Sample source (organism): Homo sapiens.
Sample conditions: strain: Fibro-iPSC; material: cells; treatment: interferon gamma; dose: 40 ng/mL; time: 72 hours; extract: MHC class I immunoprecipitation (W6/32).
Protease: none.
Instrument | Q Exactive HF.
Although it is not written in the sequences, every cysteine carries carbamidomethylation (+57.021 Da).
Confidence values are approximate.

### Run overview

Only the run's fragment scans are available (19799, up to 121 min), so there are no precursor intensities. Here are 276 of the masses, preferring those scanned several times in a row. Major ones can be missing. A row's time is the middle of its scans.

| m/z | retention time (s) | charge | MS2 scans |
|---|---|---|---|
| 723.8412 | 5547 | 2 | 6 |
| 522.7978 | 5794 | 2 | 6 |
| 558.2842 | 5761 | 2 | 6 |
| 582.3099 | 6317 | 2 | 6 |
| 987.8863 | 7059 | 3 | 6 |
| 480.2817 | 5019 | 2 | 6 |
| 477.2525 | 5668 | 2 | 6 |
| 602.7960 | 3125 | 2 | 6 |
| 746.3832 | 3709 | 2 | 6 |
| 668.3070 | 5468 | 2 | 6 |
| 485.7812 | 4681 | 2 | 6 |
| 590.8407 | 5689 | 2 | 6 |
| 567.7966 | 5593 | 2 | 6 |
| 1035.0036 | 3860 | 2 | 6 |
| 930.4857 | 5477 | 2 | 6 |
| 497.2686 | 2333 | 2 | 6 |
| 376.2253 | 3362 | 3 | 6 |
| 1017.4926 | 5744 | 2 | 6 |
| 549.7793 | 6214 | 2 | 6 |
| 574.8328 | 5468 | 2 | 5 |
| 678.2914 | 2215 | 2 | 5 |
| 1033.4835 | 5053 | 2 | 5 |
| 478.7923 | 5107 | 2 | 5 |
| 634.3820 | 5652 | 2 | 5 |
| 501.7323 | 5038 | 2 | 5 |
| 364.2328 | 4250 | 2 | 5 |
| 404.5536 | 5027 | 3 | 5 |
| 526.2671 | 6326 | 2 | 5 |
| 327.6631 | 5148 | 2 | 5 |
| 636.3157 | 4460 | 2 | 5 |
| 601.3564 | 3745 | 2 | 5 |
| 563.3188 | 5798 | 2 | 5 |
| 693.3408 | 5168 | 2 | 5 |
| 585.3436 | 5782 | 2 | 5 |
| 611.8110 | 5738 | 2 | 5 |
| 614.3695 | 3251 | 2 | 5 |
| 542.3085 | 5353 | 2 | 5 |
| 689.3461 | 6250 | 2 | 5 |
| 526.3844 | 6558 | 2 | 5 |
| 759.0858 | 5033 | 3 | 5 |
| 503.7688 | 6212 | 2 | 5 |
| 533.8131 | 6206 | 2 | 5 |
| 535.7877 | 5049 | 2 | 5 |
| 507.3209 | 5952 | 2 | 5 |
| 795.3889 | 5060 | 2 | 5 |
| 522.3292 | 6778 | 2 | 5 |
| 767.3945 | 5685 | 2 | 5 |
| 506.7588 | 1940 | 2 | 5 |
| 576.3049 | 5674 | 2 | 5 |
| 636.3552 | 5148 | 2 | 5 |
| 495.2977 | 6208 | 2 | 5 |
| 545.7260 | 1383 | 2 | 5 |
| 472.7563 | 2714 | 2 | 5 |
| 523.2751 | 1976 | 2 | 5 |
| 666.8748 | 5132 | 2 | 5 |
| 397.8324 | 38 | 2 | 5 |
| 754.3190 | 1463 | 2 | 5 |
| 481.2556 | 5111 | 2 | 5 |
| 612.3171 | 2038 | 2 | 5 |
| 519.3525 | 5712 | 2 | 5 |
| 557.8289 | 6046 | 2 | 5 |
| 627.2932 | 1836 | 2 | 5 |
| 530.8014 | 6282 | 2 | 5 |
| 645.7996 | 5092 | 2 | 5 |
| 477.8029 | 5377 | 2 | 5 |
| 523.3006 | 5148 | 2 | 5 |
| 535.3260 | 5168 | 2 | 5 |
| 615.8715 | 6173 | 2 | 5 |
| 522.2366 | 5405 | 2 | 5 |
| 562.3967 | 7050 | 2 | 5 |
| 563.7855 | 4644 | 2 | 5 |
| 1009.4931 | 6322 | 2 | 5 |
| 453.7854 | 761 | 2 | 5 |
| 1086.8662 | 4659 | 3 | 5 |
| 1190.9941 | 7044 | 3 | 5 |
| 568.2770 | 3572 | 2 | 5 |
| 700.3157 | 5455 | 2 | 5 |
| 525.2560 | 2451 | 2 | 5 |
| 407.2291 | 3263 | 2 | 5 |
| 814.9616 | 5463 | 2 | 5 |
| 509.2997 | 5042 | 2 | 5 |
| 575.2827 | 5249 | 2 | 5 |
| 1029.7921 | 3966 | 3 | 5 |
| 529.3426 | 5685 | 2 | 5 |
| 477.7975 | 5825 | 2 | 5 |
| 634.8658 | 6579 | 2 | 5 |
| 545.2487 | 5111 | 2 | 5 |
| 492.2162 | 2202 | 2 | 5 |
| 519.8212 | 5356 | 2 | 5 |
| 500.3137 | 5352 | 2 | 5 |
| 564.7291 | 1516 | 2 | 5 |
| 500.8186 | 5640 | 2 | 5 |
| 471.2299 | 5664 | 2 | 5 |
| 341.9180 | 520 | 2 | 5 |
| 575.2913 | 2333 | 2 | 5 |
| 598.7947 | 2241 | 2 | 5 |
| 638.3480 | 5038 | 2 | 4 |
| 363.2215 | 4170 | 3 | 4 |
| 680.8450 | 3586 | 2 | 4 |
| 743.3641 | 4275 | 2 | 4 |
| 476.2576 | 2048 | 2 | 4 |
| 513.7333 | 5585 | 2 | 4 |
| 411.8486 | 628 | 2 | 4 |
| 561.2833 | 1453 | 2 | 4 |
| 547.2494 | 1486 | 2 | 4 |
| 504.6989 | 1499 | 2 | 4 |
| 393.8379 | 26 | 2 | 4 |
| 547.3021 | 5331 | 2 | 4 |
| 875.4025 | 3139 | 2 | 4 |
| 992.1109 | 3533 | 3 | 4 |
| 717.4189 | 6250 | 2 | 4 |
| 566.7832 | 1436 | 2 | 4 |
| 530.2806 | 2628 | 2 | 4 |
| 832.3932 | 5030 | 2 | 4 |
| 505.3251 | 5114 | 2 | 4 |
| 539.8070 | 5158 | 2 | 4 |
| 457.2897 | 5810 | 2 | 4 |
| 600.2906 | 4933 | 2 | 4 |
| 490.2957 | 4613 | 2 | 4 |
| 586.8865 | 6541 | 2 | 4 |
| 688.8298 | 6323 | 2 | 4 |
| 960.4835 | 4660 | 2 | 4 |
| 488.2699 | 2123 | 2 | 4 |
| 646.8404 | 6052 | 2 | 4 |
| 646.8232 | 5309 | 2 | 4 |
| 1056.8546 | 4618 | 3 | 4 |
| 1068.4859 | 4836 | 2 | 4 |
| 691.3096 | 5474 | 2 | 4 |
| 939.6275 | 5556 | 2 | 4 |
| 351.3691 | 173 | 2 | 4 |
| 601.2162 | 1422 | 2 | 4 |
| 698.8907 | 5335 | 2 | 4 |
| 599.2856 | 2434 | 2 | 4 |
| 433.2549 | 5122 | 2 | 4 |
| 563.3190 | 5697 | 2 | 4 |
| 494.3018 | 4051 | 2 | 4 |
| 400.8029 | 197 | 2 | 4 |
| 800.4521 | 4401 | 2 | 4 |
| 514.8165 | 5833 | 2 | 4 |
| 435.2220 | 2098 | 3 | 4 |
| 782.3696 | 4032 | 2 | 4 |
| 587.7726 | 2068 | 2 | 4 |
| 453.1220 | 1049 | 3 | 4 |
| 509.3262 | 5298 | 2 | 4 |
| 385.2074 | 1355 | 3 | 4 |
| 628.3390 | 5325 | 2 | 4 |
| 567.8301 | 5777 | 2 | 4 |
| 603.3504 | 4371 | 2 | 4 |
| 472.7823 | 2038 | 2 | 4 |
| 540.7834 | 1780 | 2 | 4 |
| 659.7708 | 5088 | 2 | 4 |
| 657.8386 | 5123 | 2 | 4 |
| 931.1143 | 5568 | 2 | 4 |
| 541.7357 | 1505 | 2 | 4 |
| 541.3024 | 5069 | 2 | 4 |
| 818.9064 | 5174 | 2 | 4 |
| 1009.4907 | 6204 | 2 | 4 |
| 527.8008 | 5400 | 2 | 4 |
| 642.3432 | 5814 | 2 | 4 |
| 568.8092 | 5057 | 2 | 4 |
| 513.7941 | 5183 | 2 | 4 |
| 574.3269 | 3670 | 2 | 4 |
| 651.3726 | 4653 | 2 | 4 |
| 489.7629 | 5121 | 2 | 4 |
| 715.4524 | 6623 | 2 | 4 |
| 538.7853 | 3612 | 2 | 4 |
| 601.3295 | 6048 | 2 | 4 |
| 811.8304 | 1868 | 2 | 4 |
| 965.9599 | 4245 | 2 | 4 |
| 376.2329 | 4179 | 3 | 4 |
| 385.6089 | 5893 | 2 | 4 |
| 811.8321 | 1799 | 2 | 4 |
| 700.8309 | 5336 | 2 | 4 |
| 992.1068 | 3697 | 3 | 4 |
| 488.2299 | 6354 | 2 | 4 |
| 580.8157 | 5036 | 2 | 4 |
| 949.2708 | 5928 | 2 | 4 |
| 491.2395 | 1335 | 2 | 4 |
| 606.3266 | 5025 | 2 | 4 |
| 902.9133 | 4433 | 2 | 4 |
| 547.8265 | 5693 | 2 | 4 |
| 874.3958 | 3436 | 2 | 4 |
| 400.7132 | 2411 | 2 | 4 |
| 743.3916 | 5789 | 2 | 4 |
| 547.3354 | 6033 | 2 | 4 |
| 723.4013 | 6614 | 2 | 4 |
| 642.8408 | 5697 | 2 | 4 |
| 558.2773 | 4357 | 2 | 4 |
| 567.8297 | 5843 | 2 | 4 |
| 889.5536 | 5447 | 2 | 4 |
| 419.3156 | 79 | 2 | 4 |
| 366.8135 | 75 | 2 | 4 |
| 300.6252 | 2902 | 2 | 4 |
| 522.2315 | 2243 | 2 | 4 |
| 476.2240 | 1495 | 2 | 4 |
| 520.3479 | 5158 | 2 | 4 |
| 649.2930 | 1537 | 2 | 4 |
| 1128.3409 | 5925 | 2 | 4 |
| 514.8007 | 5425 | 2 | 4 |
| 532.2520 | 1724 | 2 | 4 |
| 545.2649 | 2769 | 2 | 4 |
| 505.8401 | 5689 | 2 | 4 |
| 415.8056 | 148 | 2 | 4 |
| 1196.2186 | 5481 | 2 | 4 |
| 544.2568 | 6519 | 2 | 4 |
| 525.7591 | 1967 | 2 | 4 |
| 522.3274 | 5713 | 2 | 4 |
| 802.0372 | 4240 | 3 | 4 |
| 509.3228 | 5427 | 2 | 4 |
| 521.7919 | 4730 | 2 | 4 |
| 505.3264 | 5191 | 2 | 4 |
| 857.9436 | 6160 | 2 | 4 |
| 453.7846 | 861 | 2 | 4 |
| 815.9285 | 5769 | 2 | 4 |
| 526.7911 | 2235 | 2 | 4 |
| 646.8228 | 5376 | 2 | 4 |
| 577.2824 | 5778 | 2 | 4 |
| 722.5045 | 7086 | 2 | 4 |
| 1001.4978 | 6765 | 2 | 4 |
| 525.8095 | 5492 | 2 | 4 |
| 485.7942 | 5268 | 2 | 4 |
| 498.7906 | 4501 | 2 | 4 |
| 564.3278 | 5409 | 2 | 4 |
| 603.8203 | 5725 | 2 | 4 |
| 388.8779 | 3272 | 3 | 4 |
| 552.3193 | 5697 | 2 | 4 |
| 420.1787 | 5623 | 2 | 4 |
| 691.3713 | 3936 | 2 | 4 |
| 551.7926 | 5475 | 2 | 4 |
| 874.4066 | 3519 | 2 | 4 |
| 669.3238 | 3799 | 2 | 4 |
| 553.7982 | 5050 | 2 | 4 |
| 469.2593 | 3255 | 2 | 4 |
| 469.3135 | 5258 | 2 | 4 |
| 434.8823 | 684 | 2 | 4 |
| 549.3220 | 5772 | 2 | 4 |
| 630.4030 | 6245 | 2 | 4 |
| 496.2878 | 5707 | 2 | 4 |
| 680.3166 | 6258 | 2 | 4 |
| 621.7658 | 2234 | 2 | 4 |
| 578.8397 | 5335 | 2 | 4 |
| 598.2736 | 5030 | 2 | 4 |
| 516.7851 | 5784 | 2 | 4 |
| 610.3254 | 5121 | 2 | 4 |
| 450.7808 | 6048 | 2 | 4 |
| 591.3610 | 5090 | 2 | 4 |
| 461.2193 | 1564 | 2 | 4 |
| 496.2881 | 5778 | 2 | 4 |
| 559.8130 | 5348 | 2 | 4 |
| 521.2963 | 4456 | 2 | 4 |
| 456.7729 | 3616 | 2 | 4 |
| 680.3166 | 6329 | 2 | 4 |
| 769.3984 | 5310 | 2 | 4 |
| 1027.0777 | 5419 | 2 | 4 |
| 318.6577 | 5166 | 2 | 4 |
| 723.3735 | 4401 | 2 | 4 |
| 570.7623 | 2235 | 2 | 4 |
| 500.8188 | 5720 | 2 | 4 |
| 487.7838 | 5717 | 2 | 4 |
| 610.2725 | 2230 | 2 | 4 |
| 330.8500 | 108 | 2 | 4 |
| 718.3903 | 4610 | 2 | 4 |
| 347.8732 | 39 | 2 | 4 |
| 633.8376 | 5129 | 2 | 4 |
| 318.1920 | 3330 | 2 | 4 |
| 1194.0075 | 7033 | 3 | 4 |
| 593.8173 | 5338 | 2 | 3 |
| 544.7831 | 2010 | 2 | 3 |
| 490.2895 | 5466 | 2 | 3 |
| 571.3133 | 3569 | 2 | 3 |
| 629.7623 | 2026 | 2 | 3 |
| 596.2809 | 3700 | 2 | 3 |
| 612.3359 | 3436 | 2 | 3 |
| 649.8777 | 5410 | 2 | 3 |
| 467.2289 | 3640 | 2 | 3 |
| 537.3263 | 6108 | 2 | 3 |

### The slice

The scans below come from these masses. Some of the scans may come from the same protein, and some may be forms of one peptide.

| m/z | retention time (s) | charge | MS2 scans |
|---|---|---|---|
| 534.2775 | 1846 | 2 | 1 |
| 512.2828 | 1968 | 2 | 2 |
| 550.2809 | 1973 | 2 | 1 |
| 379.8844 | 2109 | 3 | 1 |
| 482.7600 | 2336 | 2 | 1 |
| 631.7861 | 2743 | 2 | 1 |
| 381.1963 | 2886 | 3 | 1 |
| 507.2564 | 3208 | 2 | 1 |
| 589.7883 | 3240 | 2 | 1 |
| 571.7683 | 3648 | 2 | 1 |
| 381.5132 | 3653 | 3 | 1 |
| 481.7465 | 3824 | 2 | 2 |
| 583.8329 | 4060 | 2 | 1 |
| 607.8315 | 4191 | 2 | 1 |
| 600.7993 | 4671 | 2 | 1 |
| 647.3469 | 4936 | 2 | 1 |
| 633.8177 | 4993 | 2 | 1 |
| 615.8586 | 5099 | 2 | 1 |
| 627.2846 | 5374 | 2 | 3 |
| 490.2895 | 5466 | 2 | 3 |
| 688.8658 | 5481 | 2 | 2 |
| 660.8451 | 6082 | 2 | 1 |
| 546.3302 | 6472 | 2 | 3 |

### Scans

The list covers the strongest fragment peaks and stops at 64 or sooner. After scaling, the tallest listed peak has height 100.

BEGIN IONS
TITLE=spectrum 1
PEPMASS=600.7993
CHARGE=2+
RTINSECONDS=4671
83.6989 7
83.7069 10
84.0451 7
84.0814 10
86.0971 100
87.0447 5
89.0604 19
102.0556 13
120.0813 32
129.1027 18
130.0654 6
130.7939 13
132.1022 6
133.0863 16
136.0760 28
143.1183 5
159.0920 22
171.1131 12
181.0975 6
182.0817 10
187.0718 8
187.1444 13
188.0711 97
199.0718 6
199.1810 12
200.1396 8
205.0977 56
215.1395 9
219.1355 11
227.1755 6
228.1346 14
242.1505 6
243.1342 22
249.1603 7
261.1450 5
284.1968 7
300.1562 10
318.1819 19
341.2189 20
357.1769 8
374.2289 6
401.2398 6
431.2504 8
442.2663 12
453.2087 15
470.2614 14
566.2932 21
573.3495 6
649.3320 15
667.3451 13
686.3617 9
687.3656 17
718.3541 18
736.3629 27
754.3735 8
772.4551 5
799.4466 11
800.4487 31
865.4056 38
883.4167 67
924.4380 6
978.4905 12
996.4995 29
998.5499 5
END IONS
Likeliest peptide: HSIDITSELW
Assignment confidence: 99%
Next best: nothing close
From: Breast cancer metastasis-suppressor 1-like protein (BRMS1L, Q5PSV4)
Peak labels: Imm-E-H2O (84.0451), Imm-L/I (86.0971), Imm-E (102.0556), Imm-W (159.0920), int IT-CO (187.1444), y1 (205.0977), int IT (215.1395), int EL (243.1342), y2 (318.1819), b4 (453.2087), b5 (566.2932), b6-H2O (649.3320), b6 (667.3451), b7-H2O (736.3629), b7 (754.3735), b8-H2O (865.4056), b8 (883.4167), b9-H2O (978.4905), b9 (996.4995)

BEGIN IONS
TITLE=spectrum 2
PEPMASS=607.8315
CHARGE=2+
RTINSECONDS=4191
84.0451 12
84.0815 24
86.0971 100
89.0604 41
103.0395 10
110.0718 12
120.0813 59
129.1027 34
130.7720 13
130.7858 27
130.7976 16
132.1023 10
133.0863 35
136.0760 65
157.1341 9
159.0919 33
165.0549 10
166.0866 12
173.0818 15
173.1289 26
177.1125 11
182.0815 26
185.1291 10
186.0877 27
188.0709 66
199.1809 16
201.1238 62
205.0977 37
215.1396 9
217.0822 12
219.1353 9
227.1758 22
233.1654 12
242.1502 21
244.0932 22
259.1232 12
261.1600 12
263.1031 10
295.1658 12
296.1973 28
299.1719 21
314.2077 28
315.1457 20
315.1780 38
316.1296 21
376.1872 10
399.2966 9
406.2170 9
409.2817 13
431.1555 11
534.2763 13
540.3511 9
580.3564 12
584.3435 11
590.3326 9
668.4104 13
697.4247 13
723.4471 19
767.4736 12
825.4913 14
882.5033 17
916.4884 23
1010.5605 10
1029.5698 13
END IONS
Likeliest peptide: NALKLQVDQW
Assignment confidence: 99%
Next best: nothing close
From: Rho GTPase-activating protein 39 (ARHGAP39, Q9C0H5)
Peak labels: Imm-Q-NH3 (84.0451), Imm-K-NH3 (84.0815), Imm-L/I (86.0971), Imm-W (159.0919), b2 (186.0877), y1 (205.0977), b3 (299.1719), y2-H2O (315.1457), y2-NH3 (316.1296), y3-NH3 (431.1555), b5 (540.3511), b6 (668.4104), b7 (767.4736), b8 (882.5033), y7 (916.4884), b9 (1010.5605), y8 (1029.5698)

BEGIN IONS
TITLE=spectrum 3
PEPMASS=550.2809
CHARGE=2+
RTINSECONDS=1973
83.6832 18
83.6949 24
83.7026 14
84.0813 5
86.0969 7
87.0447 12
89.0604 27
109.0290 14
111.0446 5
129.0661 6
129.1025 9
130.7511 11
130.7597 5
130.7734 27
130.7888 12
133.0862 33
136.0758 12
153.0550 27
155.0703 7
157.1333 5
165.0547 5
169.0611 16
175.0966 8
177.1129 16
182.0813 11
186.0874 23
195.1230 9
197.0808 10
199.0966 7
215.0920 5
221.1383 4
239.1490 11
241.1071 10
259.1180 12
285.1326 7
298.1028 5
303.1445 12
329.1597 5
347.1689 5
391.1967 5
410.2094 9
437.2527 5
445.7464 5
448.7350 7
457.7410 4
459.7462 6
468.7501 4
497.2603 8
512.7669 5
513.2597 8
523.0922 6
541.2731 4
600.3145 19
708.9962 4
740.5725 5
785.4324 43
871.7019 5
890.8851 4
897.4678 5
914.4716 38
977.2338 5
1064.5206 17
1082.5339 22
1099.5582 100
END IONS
Likeliest peptide: GQEGKYRVY
Assignment confidence: 99%
Next best: nothing close
From: Nucleosome-remodeling factor subunit BPTF (BPTF, Q12830)
Peak labels: Imm-K-NH3 (84.0813), Imm-Y (136.0758), b2-NH3 (169.0611), y1 (182.0813), b2 (186.0874), b3-NH3 (298.1028), b7²⁺ (410.2094), y3 (437.2527), y7-H2O²⁺ (448.7350), y7²⁺ (457.7410), b8²⁺ (459.7462), y8-H2O²⁺ (512.7669), y8-NH3²⁺ (513.2597), precursor-H2O²⁺ (541.2731), y4 (600.3145), y6 (785.4324), y7 (914.4716), precursor (1099.5582)

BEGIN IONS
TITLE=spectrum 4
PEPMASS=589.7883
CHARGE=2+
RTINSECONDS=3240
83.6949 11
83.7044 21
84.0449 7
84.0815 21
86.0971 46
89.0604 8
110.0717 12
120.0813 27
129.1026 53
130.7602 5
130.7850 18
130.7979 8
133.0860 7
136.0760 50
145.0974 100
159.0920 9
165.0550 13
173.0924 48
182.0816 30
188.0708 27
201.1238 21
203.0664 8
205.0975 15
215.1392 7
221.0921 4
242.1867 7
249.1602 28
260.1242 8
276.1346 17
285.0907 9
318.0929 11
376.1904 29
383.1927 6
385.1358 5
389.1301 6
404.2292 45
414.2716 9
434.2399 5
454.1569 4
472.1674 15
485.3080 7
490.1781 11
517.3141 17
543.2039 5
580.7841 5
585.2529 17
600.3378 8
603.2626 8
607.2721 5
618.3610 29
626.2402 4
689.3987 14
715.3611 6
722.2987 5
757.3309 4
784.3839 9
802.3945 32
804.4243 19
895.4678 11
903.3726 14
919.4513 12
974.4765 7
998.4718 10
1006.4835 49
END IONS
Likeliest peptide: TASDDATIKAW
Assignment confidence: 99%
Next best: nothing close
From: F-box/WD repeat-containing protein 5 (FBXW5, Q969U6)
Peak labels: Imm-K-NH3 (84.0815), Imm-L/I (86.0971), a2 (145.0974), Imm-W (159.0920), b2 (173.0924), int SD (203.0664), y1 (205.0975), int TI (215.1392), int IK (242.1867), b3 (260.1242), y2 (276.1346), int SDD (318.0929), int ASDD (389.1301), y3 (404.2292), int ATIK (414.2716), b5-H2O (472.1674), b5 (490.1781), y4 (517.3141), b6-H2O (543.2039), precursor-H2O²⁺ (580.7841), y5 (618.3610), y6 (689.3987), b8-H2O (757.3309), y7 (804.4243), y8 (919.4513), b10 (974.4765), y9 (1006.4835)

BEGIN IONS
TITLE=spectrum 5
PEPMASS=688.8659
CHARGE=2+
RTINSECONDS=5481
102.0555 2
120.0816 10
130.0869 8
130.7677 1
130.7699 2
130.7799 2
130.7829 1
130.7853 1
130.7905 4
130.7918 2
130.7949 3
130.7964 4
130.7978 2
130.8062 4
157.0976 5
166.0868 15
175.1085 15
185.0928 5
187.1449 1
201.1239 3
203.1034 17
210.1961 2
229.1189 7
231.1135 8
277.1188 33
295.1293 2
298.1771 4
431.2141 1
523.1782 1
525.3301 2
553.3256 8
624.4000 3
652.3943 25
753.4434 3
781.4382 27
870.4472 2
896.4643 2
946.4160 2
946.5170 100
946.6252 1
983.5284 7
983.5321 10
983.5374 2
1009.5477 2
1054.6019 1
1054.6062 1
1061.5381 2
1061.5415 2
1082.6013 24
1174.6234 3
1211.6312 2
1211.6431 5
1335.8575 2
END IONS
Likeliest peptide: TTIDPRWLVEF
Assignment confidence: 99%
Next best: nothing close
From: ATP-dependent RNA helicase DHX8 (DHX8, Q14562)
Peak labels: Imm-E (102.0555), Imm-F (120.0816), y1 (166.0868), a2 (175.1085), b2-H2O (185.0928), int ID-CO (201.1239), b2 (203.1034), int ID (229.1189), y2-H2O (277.1188), y2 (295.1293), b3-H2O (298.1771), b4 (431.2141), int PRWL (553.3256), int PRWLV (652.3943), int PRWLVE (781.4382), b7 (870.4472), y7 (946.5170), b8 (983.5321), a9 (1054.6062), y8 (1061.5415), b9 (1082.6013), y9 (1174.6234), b10 (1211.6431)

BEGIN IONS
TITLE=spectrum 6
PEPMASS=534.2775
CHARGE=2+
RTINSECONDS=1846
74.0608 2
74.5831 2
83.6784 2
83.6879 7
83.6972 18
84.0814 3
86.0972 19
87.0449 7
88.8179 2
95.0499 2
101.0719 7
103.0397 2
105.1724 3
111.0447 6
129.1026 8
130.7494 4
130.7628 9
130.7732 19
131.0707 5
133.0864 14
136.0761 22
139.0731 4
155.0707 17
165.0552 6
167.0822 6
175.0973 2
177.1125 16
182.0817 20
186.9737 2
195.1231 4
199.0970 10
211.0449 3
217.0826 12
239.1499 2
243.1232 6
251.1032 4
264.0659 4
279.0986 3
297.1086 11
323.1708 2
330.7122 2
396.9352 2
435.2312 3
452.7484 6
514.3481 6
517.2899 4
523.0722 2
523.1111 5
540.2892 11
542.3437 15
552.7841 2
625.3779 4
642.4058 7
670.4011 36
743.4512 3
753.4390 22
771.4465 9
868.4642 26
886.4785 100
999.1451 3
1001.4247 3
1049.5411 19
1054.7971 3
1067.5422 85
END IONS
Likeliest peptide: RKSGLQTDY
Assignment confidence: 99%
Next best: nothing close
From: Proliferation marker protein Ki-67 (MKI67, P46013)
Peak labels: Imm-T (74.0608), Imm-K-NH3 (84.0814), Imm-L/I (86.0972), Imm-Q (101.0719), Imm-Y (136.0761), y1 (182.0817), int TD (217.0826), y2-H2O (279.0986), y2 (297.1086), b8-NH3²⁺ (435.2312), a5 (514.3481), b5 (542.3437), a6 (642.4058), b6 (670.4011), a7 (743.4512), b7-H2O (753.4390), b7 (771.4465), b8-H2O (868.4642), b8 (886.4785)

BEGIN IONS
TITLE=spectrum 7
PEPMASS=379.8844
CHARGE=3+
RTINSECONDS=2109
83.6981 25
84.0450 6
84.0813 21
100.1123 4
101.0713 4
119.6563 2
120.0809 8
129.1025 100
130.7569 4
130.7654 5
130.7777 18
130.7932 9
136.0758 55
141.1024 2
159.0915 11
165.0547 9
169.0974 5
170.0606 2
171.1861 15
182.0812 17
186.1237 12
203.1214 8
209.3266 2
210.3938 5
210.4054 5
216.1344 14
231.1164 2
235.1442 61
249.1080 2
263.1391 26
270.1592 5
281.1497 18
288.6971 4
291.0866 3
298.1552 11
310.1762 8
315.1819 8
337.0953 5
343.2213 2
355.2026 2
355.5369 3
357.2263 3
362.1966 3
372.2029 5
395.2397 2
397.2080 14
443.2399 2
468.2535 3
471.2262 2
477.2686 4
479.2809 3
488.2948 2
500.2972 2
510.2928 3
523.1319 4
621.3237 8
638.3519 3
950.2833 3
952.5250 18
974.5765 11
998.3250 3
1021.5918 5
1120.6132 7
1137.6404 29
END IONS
Likeliest peptide: GKWKQISKY
Assignment confidence: 99%
Next best: nothing close
From: Inositol-pentakisphosphate 2-kinase (IPPK, Q9H8X2)
Peak labels: Imm-Q-NH3 (84.0450), Imm-K-NH3 (84.0813), Imm-Q (101.0713), Imm-Y (136.0758), Imm-W (159.0915), b2-NH3 (169.0974), y1 (182.0812), b2 (186.1237), y2 (310.1762), b3 (372.2029), y3 (397.2080), int WKQ (443.2399), y7-NH3²⁺ (468.2535), b4 (500.2972), y4 (510.2928), y5-NH3 (621.3237), y5 (638.3519), y7 (952.5250), precursor (1137.6404)

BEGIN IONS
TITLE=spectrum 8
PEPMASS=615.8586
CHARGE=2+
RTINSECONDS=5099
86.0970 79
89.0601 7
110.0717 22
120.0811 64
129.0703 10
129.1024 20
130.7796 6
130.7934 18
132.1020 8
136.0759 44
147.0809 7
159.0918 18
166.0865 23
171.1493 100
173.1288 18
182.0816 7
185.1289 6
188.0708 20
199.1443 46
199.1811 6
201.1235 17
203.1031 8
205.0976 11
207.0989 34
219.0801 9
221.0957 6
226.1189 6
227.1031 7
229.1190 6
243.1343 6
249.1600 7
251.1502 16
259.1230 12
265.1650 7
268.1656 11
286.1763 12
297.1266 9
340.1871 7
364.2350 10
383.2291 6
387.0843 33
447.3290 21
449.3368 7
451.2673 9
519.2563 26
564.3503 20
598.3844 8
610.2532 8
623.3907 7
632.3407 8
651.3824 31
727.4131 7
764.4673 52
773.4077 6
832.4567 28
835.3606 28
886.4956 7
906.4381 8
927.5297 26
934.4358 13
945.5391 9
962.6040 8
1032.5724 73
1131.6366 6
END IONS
Likeliest peptide: VVSLSLLHLYS
Assignment confidence: 99%
Next best: nothing close
From: Signal transducer CD24 (CD24, P25063)
Peak labels: Imm-L/I (86.0970), Imm-H (110.0717), Imm-Y (136.0759), a2 (171.1493), int SL-CO (173.1288), b2 (199.1443), int SL (201.1235), int LH (251.1502), b3-H2O (268.1656), b3 (286.1763), int LLH (364.2350), int SLLH (451.2673), y4 (519.2563), y5 (632.3407), y6-H2O (727.4131), y7 (832.4567), y8-H2O (927.5297), y8 (945.5391), b9 (962.6040), y9 (1032.5724), y10 (1131.6366)

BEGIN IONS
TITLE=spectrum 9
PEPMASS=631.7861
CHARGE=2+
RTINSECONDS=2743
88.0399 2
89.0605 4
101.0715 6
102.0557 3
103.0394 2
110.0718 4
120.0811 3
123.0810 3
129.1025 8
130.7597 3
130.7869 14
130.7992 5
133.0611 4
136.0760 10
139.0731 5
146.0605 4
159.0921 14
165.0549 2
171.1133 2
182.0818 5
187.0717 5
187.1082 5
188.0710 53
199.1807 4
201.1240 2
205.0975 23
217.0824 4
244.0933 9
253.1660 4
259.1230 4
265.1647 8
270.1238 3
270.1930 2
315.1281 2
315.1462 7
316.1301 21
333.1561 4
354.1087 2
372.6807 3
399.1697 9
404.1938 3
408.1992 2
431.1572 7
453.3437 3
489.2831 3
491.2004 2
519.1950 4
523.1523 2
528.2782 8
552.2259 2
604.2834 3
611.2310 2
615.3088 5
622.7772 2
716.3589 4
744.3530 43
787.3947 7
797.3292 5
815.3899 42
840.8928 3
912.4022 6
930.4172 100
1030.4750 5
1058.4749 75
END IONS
Likeliest peptide: LREESEADQW
Assignment confidence: 99%
Next best: nothing close
From: Ubiquinol-cytochrome c reductase complex assembly factor 4 (UQCC4, Q4G0I0)
Peak labels: Imm-D (88.0399), Imm-Q (101.0715), Imm-E (102.0557), Imm-W (159.0921), int AD (187.0717), y1 (205.0975), int ES (217.0824), int DQ (244.0933), b2-NH3 (253.1660), b2 (270.1930), int ADQ (315.1281), y2-H2O (315.1462), y2-NH3 (316.1301), y2 (333.1561), b6²⁺ (372.6807), b7²⁺ (408.1992), y3-NH3 (431.1572), b4 (528.2782), b5 (615.3088), precursor-H2O²⁺ (622.7772), a6 (716.3589), b6 (744.3530), a7 (787.3947), b7 (815.3899), b8-H2O (912.4022), b8 (930.4172), a9 (1030.4750), b9 (1058.4749)

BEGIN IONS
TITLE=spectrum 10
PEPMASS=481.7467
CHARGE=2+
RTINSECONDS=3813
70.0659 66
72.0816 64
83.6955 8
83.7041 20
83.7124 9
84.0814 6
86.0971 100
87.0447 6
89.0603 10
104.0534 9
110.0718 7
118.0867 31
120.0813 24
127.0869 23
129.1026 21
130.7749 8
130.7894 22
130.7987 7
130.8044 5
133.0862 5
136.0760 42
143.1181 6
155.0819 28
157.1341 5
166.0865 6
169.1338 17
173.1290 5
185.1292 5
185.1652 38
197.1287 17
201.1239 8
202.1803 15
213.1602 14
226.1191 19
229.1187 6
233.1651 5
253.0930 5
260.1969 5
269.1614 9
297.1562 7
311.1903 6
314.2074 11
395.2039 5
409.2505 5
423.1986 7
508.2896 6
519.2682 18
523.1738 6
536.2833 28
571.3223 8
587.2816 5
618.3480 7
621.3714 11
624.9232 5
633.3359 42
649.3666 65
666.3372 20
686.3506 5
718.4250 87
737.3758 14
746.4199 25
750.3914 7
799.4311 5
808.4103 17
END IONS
Likeliest peptide: GPAAFSARW
Assignment confidence: 98%
Next best: nothing close
From: Ski oncogene (SKI, P12755)
Peak labels: Imm-P (70.0659), Imm-F (120.0813), a2 (127.0869), b2 (155.0819), b3 (226.1191), a4 (269.1614), b4 (297.1562), y4 (519.2682), y5 (666.3372), y6 (737.3758), y7 (808.4103)

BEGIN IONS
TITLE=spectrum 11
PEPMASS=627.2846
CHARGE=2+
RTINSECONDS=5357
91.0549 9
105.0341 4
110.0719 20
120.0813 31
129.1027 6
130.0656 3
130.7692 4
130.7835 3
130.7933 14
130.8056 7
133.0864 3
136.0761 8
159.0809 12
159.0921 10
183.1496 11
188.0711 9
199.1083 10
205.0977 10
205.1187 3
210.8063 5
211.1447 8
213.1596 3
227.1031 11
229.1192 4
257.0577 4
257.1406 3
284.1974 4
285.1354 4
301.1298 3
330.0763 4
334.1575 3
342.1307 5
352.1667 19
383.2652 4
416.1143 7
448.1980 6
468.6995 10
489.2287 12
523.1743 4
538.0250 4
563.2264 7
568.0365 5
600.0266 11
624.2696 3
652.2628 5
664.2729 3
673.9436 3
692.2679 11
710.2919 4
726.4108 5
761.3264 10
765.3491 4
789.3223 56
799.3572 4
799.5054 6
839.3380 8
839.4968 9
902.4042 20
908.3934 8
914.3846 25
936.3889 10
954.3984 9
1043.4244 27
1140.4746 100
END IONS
Likeliest peptide: LPEDFYHFW
Assignment confidence: 99%
Next best: nothing close
From: Histone PARylation factor 1 (HPF1, Q9NWY4) (or a close relative)
Peak labels: Imm-H (110.0719), Imm-F (120.0813), Imm-Y (136.0761), Imm-W (159.0921), a2 (183.1496), int PE-CO (199.1083), y1 (205.0977), b2 (211.1447), int PE (227.1031), int HF-CO (257.1406), int HF (285.1354), int YH (301.1298), y2-H2O (334.1575), int PED (342.1307), y2 (352.1667), int FYH (448.1980), y3 (489.2287), int DFYH (563.2264), int PEDFY (652.2628), b6 (765.3491), int PEDFYH (789.3223), y5 (799.3572), b7 (902.4042), y6 (914.3846), y7 (1043.4244), y8 (1140.4746)

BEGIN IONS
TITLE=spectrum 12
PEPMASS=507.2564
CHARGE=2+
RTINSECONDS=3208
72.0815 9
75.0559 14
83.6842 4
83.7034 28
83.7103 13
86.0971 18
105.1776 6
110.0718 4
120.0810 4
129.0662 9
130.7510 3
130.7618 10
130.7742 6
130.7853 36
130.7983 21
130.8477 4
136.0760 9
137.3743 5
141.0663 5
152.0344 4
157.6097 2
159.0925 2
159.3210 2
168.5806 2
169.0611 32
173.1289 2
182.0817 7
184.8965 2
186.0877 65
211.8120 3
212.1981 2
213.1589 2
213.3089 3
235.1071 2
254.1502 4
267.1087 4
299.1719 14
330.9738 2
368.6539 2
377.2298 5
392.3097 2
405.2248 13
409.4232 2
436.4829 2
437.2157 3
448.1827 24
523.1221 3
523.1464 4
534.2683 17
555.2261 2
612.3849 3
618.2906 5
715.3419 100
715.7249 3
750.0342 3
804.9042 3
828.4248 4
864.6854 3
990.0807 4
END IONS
Likeliest peptide: GQLPGLHEY
Assignment confidence: 99%
Next best: nothing close
From: Nuclear protein localization protein 4 homolog (NPLOC4, Q8TAT6)
Peak labels: Imm-L/I (86.0971), Imm-H (110.0718), Imm-Y (136.0760), b2-NH3 (169.0611), y1 (182.0817), b2 (186.0877), int HE (267.1087), b3 (299.1719), int PGLH (405.2248), int GLHE (437.2157), y3 (448.1827), int PGLHE (534.2683), y5 (618.2906), y6 (715.3419), y7 (828.4248)

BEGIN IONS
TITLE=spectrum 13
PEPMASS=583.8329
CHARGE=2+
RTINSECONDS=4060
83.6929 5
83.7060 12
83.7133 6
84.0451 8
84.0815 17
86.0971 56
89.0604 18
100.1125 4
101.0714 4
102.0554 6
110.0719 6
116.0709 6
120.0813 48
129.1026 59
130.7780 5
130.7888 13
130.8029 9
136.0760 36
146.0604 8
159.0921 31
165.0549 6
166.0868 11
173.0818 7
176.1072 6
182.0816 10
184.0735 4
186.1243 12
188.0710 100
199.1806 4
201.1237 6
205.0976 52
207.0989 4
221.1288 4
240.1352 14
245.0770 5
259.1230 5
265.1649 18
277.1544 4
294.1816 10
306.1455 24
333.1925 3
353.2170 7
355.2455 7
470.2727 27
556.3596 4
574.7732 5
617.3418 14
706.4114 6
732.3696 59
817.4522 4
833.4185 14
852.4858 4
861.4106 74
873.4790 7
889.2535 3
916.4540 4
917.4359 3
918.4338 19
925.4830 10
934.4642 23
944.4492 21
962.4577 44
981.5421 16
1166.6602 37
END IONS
Likeliest peptide: GKFQGLIEKF
Assignment confidence: 98%
Next best: nothing close
From: M-phase inducer phosphatase 3 (CDC25C, P30307)
Peak labels: Imm-E-H2O (84.0451), Imm-K-NH3 (84.0815), Imm-L/I (86.0971), Imm-Q (101.0714), Imm-E (102.0554), Imm-F (120.0813), y1 (166.0868), b2 (186.1243), y2-NH3 (277.1544), y2 (294.1816), b3 (333.1925), y6 (706.4114), y7-NH3 (817.4522), b8 (873.4790), y8 (981.5421), precursor (1166.6602)

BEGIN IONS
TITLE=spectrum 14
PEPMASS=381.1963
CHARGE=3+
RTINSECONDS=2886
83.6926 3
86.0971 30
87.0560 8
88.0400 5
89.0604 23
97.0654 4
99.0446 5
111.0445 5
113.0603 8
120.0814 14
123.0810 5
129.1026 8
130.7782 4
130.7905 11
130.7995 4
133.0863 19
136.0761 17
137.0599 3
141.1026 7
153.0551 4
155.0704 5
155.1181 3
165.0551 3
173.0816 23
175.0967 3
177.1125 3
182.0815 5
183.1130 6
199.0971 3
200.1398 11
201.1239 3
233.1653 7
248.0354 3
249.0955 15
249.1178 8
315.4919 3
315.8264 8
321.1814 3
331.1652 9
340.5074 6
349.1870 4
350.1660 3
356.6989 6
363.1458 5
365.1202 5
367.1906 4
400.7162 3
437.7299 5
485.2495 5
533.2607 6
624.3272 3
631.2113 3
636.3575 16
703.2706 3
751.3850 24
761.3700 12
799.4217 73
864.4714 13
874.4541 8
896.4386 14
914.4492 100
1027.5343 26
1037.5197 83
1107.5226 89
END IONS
Likeliest peptide: NLDSARFRY
Assignment confidence: 99%
Next best: nothing close
From: L-lactate dehydrogenase B chain (LDHB, P07195) (or a close relative)
Peak labels: Imm-L/I (86.0971), a1 (87.0560), Imm-D (88.0400), Imm-F (120.0814), Imm-Y (136.0761), y1 (182.0815), a2 (200.1398), y4²⁺ (321.1814), y5²⁺ (356.6989), y3 (485.2495), y4-NH3 (624.3272), y6 (799.4217), y7-H2O (896.4386), y7 (914.4492), y8 (1027.5343)

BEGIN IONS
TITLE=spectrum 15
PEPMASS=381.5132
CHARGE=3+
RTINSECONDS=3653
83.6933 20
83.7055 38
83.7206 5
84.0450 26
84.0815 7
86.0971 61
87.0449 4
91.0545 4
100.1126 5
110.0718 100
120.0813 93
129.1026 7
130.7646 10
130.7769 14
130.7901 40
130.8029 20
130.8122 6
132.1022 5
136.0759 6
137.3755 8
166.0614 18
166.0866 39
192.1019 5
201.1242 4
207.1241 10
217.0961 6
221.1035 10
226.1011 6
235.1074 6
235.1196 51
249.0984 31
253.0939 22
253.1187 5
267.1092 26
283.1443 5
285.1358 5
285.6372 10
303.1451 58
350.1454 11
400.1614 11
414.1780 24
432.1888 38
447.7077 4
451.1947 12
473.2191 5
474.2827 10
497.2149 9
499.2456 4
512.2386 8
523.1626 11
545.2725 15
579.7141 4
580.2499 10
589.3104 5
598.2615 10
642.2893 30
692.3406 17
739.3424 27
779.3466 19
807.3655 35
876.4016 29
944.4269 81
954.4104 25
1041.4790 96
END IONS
Likeliest peptide: TPHDFIEHF
Assignment confidence: 99%
Next best: nothing close
From: G1/S-specific cyclin-D1 (CCND1, P24385)
Peak labels: Imm-E-H2O (84.0450), Imm-L/I (86.0971), Imm-H (110.0718), Imm-F (120.0813), y1 (166.0866), int PH-CO (207.1241), b4-H2O²⁺ (217.0961), b4²⁺ (226.1011), int PH (235.1196), int EH-H2O (249.0984), int HD (253.0939), int EH (267.1092), y2-H2O (285.1358), y2 (303.1451), int PHD (350.1454), int HDF (400.1614), y3-H2O (414.1780), y3 (432.1888), b4 (451.1947), int PHDF (497.2149), y8-H2O²⁺ (512.2386), y4 (545.2725), b5-H2O (580.2499), b5 (598.2615), y5 (692.3406), int PHDFIE (739.3424), y6 (807.3655), y7 (944.4269), y8 (1041.4790)

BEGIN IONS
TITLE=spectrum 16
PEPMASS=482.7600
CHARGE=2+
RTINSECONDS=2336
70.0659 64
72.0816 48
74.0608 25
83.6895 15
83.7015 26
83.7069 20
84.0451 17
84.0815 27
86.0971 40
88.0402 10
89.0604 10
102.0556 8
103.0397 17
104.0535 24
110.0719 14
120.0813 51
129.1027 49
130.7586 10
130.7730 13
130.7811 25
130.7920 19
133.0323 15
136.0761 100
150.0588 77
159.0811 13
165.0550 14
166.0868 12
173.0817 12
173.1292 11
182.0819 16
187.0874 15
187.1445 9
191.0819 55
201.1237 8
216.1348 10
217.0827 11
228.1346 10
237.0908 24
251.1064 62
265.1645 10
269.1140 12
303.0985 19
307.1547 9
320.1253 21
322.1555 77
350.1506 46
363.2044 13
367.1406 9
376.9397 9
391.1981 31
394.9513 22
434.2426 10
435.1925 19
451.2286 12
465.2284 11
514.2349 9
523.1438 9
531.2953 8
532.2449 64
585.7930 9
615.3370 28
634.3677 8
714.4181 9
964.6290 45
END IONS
Likeliest peptide: SKVQTAVTM
Assignment confidence: 95%
Next best: nothing close
From: Charged multivesicular body protein 1a (CHMP1A, Q9HD42)
Peak labels: Imm-V (72.0816), Imm-T (74.0608), Imm-Q-NH3 (84.0451), Imm-K-NH3 (84.0815), Imm-M (104.0535), y1 (150.0588), b2 (216.1348), y2 (251.1064), b7 (714.4181)

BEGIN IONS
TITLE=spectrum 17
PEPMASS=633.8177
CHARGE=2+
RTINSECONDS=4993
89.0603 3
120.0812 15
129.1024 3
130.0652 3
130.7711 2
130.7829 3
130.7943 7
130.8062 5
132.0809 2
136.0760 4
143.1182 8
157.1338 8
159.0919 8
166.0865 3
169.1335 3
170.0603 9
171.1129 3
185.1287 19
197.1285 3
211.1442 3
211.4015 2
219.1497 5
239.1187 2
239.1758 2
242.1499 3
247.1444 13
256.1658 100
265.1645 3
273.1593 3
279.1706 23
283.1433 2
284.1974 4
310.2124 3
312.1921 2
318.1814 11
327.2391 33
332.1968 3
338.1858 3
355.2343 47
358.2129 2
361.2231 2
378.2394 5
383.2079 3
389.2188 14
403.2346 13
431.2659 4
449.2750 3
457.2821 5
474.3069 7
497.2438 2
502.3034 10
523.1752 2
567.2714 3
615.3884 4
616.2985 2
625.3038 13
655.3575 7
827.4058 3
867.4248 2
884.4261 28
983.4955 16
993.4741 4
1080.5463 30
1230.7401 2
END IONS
Likeliest peptide: WPVGGDSRFVF
Assignment confidence: 99%
Next best: nothing close
From: Growth factor receptor-bound protein 7 (GRB7, Q14451)
Peak labels: Imm-F (120.0812), Imm-W (159.0919), y1 (166.0865), y2-H2O (247.1444), b3 (383.2079), precursor-NH3²⁺ (625.3038), y5 (655.3575), y7 (827.4058), y8 (884.4261), y9 (983.4955), y10 (1080.5463)

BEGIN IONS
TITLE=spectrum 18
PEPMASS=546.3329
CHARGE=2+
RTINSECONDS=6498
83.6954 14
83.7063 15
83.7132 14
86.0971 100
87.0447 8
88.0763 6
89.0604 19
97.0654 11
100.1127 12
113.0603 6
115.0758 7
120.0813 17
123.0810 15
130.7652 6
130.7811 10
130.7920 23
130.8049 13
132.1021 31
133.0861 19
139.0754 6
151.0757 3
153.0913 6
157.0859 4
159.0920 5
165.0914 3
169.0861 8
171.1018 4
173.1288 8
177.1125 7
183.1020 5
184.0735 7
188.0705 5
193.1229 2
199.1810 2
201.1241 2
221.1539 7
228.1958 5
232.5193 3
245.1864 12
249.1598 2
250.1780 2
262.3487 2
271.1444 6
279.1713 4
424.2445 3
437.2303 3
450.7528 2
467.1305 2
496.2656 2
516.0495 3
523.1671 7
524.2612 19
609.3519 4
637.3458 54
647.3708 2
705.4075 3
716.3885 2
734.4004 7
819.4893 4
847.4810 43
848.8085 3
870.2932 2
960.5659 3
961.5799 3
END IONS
Likeliest peptide: SLWHLPLLL
Assignment confidence: 99%
Next best: nothing close
From: Protoheme IX farnesyltransferase, mitochondrial (COX10, Q12887)
Peak labels: Imm-L/I (86.0971), y1 (132.1021), Imm-W (159.0920), a2 (173.1288), b2 (201.1241), y2 (245.1864), b7²⁺ (424.2445), int LWH (437.2303), a4 (496.2656), b4 (524.2612), a5 (609.3519), b5 (637.3458), b6-H2O (716.3885), b6 (734.4004), a7 (819.4893), b7 (847.4810), b8 (960.5659)

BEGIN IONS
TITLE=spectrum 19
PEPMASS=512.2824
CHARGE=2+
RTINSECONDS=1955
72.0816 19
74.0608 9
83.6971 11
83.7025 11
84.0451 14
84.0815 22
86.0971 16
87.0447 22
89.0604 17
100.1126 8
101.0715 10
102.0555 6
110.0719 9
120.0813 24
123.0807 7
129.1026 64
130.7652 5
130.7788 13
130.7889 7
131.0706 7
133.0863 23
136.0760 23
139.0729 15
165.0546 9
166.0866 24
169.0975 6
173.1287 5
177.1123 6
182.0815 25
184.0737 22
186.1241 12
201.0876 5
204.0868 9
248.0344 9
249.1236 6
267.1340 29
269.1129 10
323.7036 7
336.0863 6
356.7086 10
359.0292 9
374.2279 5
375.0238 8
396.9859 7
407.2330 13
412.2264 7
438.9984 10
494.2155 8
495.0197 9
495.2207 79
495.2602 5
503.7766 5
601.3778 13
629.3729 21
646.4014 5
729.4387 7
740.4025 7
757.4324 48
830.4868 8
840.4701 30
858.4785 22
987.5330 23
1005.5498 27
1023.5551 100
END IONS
Likeliest peptide: SKRTGVQTF
Assignment confidence: 90%
Next best: nothing close
From: Coatomer subunit alpha (COPA, P53621)
Peak labels: Imm-V (72.0816), Imm-T (74.0608), Imm-Q-NH3 (84.0451), Imm-K-NH3 (84.0815), Imm-Q (101.0715), Imm-F (120.0813), y1 (166.0866), y2-H2O (249.1236), y2 (267.1340), a6 (601.3778), b6 (629.3729), a7 (729.4387), b7-NH3 (740.4025), b7 (757.4324), a8 (830.4868), b8-H2O (840.4701), b8 (858.4785), precursor (1023.5551)

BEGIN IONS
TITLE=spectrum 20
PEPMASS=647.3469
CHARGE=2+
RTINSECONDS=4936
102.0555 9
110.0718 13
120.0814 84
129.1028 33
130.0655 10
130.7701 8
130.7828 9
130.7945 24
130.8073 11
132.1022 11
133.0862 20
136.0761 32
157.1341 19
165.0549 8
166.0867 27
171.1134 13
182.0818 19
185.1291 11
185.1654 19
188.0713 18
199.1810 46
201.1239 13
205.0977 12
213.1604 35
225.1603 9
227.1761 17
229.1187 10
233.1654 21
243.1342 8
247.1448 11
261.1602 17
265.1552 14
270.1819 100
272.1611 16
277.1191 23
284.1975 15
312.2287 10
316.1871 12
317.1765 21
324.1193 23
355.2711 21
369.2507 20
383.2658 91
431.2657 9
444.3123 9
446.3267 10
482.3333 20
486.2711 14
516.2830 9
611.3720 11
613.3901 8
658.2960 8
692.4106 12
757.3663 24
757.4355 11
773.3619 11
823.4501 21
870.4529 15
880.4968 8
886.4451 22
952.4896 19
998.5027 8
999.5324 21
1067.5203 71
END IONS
Likeliest peptide: LLDEMQRLLY
Assignment confidence: 99%
Next best: nothing close
From: Zinc finger protein 530 (ZNF530, Q6P9A1)
Peak labels: Imm-E (102.0555), Imm-Y (136.0761), y1 (182.0818), a2 (199.1810), b2 (227.1761), y5 (692.4106), y6 (823.4501), b7 (886.4451), y7 (952.4896), b8 (999.5324), y8 (1067.5203)

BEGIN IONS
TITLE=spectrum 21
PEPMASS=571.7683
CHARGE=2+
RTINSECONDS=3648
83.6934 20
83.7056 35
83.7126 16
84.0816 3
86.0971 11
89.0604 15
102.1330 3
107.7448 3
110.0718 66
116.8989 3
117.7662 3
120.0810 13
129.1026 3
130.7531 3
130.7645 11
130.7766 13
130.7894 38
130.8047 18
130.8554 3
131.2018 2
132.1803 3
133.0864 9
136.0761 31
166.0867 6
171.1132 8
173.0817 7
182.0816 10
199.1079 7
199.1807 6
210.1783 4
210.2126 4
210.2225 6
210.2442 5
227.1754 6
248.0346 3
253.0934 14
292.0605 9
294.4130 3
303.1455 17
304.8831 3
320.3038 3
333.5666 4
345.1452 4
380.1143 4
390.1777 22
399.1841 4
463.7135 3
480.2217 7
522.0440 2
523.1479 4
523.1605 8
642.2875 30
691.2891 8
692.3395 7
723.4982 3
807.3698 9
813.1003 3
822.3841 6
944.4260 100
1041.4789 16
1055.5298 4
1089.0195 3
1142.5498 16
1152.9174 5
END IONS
Same neutral mass as scan 15, in a different charge state and at about the same time. The peaks in common include that scan's y1, y2, y5, y6, y7 and y8.
Likeliest peptide: TPHDFIEHF
Assignment confidence: 99%
Next best: nothing close
From: G1/S-specific cyclin-D1 (CCND1, P24385)
Peak labels: Imm-L/I (86.0971), Imm-H (110.0718), Imm-F (120.0810), y1 (166.0867), a2 (171.1132), b2 (199.1079), y2 (303.1455), y7-H2O²⁺ (463.7135), b8-H2O²⁺ (480.2217), y5 (692.3395), y6 (807.3698), b7-H2O (822.3841), y7 (944.4260), y8 (1041.4789)

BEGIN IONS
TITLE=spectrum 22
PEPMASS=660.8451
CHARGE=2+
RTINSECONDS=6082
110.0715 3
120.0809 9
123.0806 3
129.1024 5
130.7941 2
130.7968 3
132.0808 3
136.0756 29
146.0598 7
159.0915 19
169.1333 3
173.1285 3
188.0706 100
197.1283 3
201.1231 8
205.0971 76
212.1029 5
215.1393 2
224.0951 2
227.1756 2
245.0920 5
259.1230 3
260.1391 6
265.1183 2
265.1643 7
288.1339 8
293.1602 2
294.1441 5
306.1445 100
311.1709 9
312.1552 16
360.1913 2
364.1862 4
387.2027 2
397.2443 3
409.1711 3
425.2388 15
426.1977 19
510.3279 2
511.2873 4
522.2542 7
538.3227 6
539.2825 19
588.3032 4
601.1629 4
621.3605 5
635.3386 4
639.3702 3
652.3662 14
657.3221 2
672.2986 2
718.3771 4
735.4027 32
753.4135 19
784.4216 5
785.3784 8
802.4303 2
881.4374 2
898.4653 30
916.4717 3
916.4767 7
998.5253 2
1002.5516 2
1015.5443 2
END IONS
Likeliest peptide: NPVDILTYVTW
Assignment confidence: 99%
Next best: nothing close
From: L-lactate dehydrogenase B chain (LDHB, P07195)
Peak labels: Imm-Y (136.0756), Imm-W (159.0915), int PV-CO (169.1333), int VT-CO (173.1285), int PV (197.1283), int VT (201.1231), y1 (205.0971), b2 (212.1029), int LT (215.1393), int IL (227.1756), int TY (265.1183), y2-H2O (288.1339), b3-H2O (293.1602), b3-NH3 (294.1441), y2 (306.1445), b3 (311.1709), int PVD (312.1552), int TYV (364.1862), y3-H2O (387.2027), b4-NH3 (409.1711), int PVDI (425.2388), b4 (426.1977), a5 (511.2873), b5-NH3 (522.2542), int PVDIL (538.3227), b5 (539.2825), b6-NH3 (635.3386), int PVDILT (639.3702), b6 (652.3662), b7-H2O (735.4027), b7 (753.4135), b8-H2O (898.4653), b8 (916.4767), b9-NH3 (998.5253), b9 (1015.5443)

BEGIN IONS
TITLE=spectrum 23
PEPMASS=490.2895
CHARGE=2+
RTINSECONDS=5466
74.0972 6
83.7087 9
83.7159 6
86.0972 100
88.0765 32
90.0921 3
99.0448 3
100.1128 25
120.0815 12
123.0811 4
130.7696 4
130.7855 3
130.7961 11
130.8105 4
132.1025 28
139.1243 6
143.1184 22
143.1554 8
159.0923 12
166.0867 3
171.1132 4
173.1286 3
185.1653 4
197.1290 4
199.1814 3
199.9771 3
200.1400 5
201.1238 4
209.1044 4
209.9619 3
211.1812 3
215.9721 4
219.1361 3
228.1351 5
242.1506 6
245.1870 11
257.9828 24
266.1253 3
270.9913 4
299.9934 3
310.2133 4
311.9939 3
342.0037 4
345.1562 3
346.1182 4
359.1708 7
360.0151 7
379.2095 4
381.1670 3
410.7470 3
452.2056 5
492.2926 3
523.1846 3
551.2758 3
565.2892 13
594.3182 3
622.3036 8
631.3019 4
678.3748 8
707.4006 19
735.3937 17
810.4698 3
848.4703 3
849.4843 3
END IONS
Likeliest peptide: ALGHWLGLL
Assignment confidence: 90%
Next best: nothing close
From: Mannosyl-oligosaccharide glucosidase (MOGS, Q13724)
Peak labels: Imm-L/I (86.0972), y1 (132.1025), Imm-W (159.0923), b3 (242.1506), y2 (245.1870), b4 (379.2095), int GHW (381.1670), b5 (565.2892), b6 (678.3748), a7 (707.4006), b7 (735.3937), b8 (848.4703)

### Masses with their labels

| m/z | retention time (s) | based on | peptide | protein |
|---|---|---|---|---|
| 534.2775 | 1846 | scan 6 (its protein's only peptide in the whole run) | RKSGLQTDY | MKI67 (rests on one peptide) |
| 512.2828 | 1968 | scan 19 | SKRTGVQTF | COPA |
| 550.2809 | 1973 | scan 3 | GQEGKYRVY | BPTF |
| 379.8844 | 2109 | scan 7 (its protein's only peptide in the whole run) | GKWKQISKY | IPPK (rests on one peptide) |
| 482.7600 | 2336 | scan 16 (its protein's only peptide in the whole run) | SKVQTAVTM | CHMP1A (rests on one peptide) |
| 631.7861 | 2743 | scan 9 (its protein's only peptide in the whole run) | LREESEADQW | UQCC4 (rests on one peptide) |
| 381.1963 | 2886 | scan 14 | NLDSARFRY | LDHB (or a close relative) |
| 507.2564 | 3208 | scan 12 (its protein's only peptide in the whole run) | GQLPGLHEY | NPLOC4 (rests on one peptide) |
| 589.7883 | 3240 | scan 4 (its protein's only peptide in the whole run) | TASDDATIKAW | FBXW5 (rests on one peptide) |
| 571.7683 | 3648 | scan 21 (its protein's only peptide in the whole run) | TPHDFIEHF | CCND1 (rests on one peptide) |
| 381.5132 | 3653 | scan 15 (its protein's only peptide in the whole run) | TPHDFIEHF | CCND1 (rests on one peptide) |
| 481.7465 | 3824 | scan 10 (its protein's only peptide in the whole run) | GPAAFSARW | SKI (rests on one peptide) |
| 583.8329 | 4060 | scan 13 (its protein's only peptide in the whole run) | GKFQGLIEKF | CDC25C (rests on one peptide) |
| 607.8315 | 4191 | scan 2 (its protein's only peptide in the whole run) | NALKLQVDQW | ARHGAP39 (rests on one peptide) |
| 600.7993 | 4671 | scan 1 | HSIDITSELW | BRMS1L |
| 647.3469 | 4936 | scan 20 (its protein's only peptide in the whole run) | LLDEMQRLLY | ZNF530 (rests on one peptide) |
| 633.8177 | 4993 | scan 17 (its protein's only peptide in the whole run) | WPVGGDSRFVF | GRB7 (rests on one peptide) |
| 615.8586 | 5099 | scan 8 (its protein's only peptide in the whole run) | VVSLSLLHLYS | CD24 (rests on one peptide) |
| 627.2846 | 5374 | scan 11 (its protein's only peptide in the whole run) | LPEDFYHFW | HPF1 (or a close relative) (rests on one peptide) |
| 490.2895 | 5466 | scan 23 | ALGHWLGLL | MOGS |
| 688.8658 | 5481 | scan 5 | TTIDPRWLVEF | DHX8 |
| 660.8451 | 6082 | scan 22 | NPVDILTYVTW | LDHB |
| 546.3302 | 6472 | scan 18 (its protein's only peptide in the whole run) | SLWHLPLLL | COX10 (rests on one peptide) |

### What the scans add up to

- Scans 14 and 22: 2 peptides of L-lactate dehydrogenase B chain (LDHB, P07195). These scans cover residues 139-149 and 165-173 of its 334 residues. 1 of the peptides could also come from a close relative.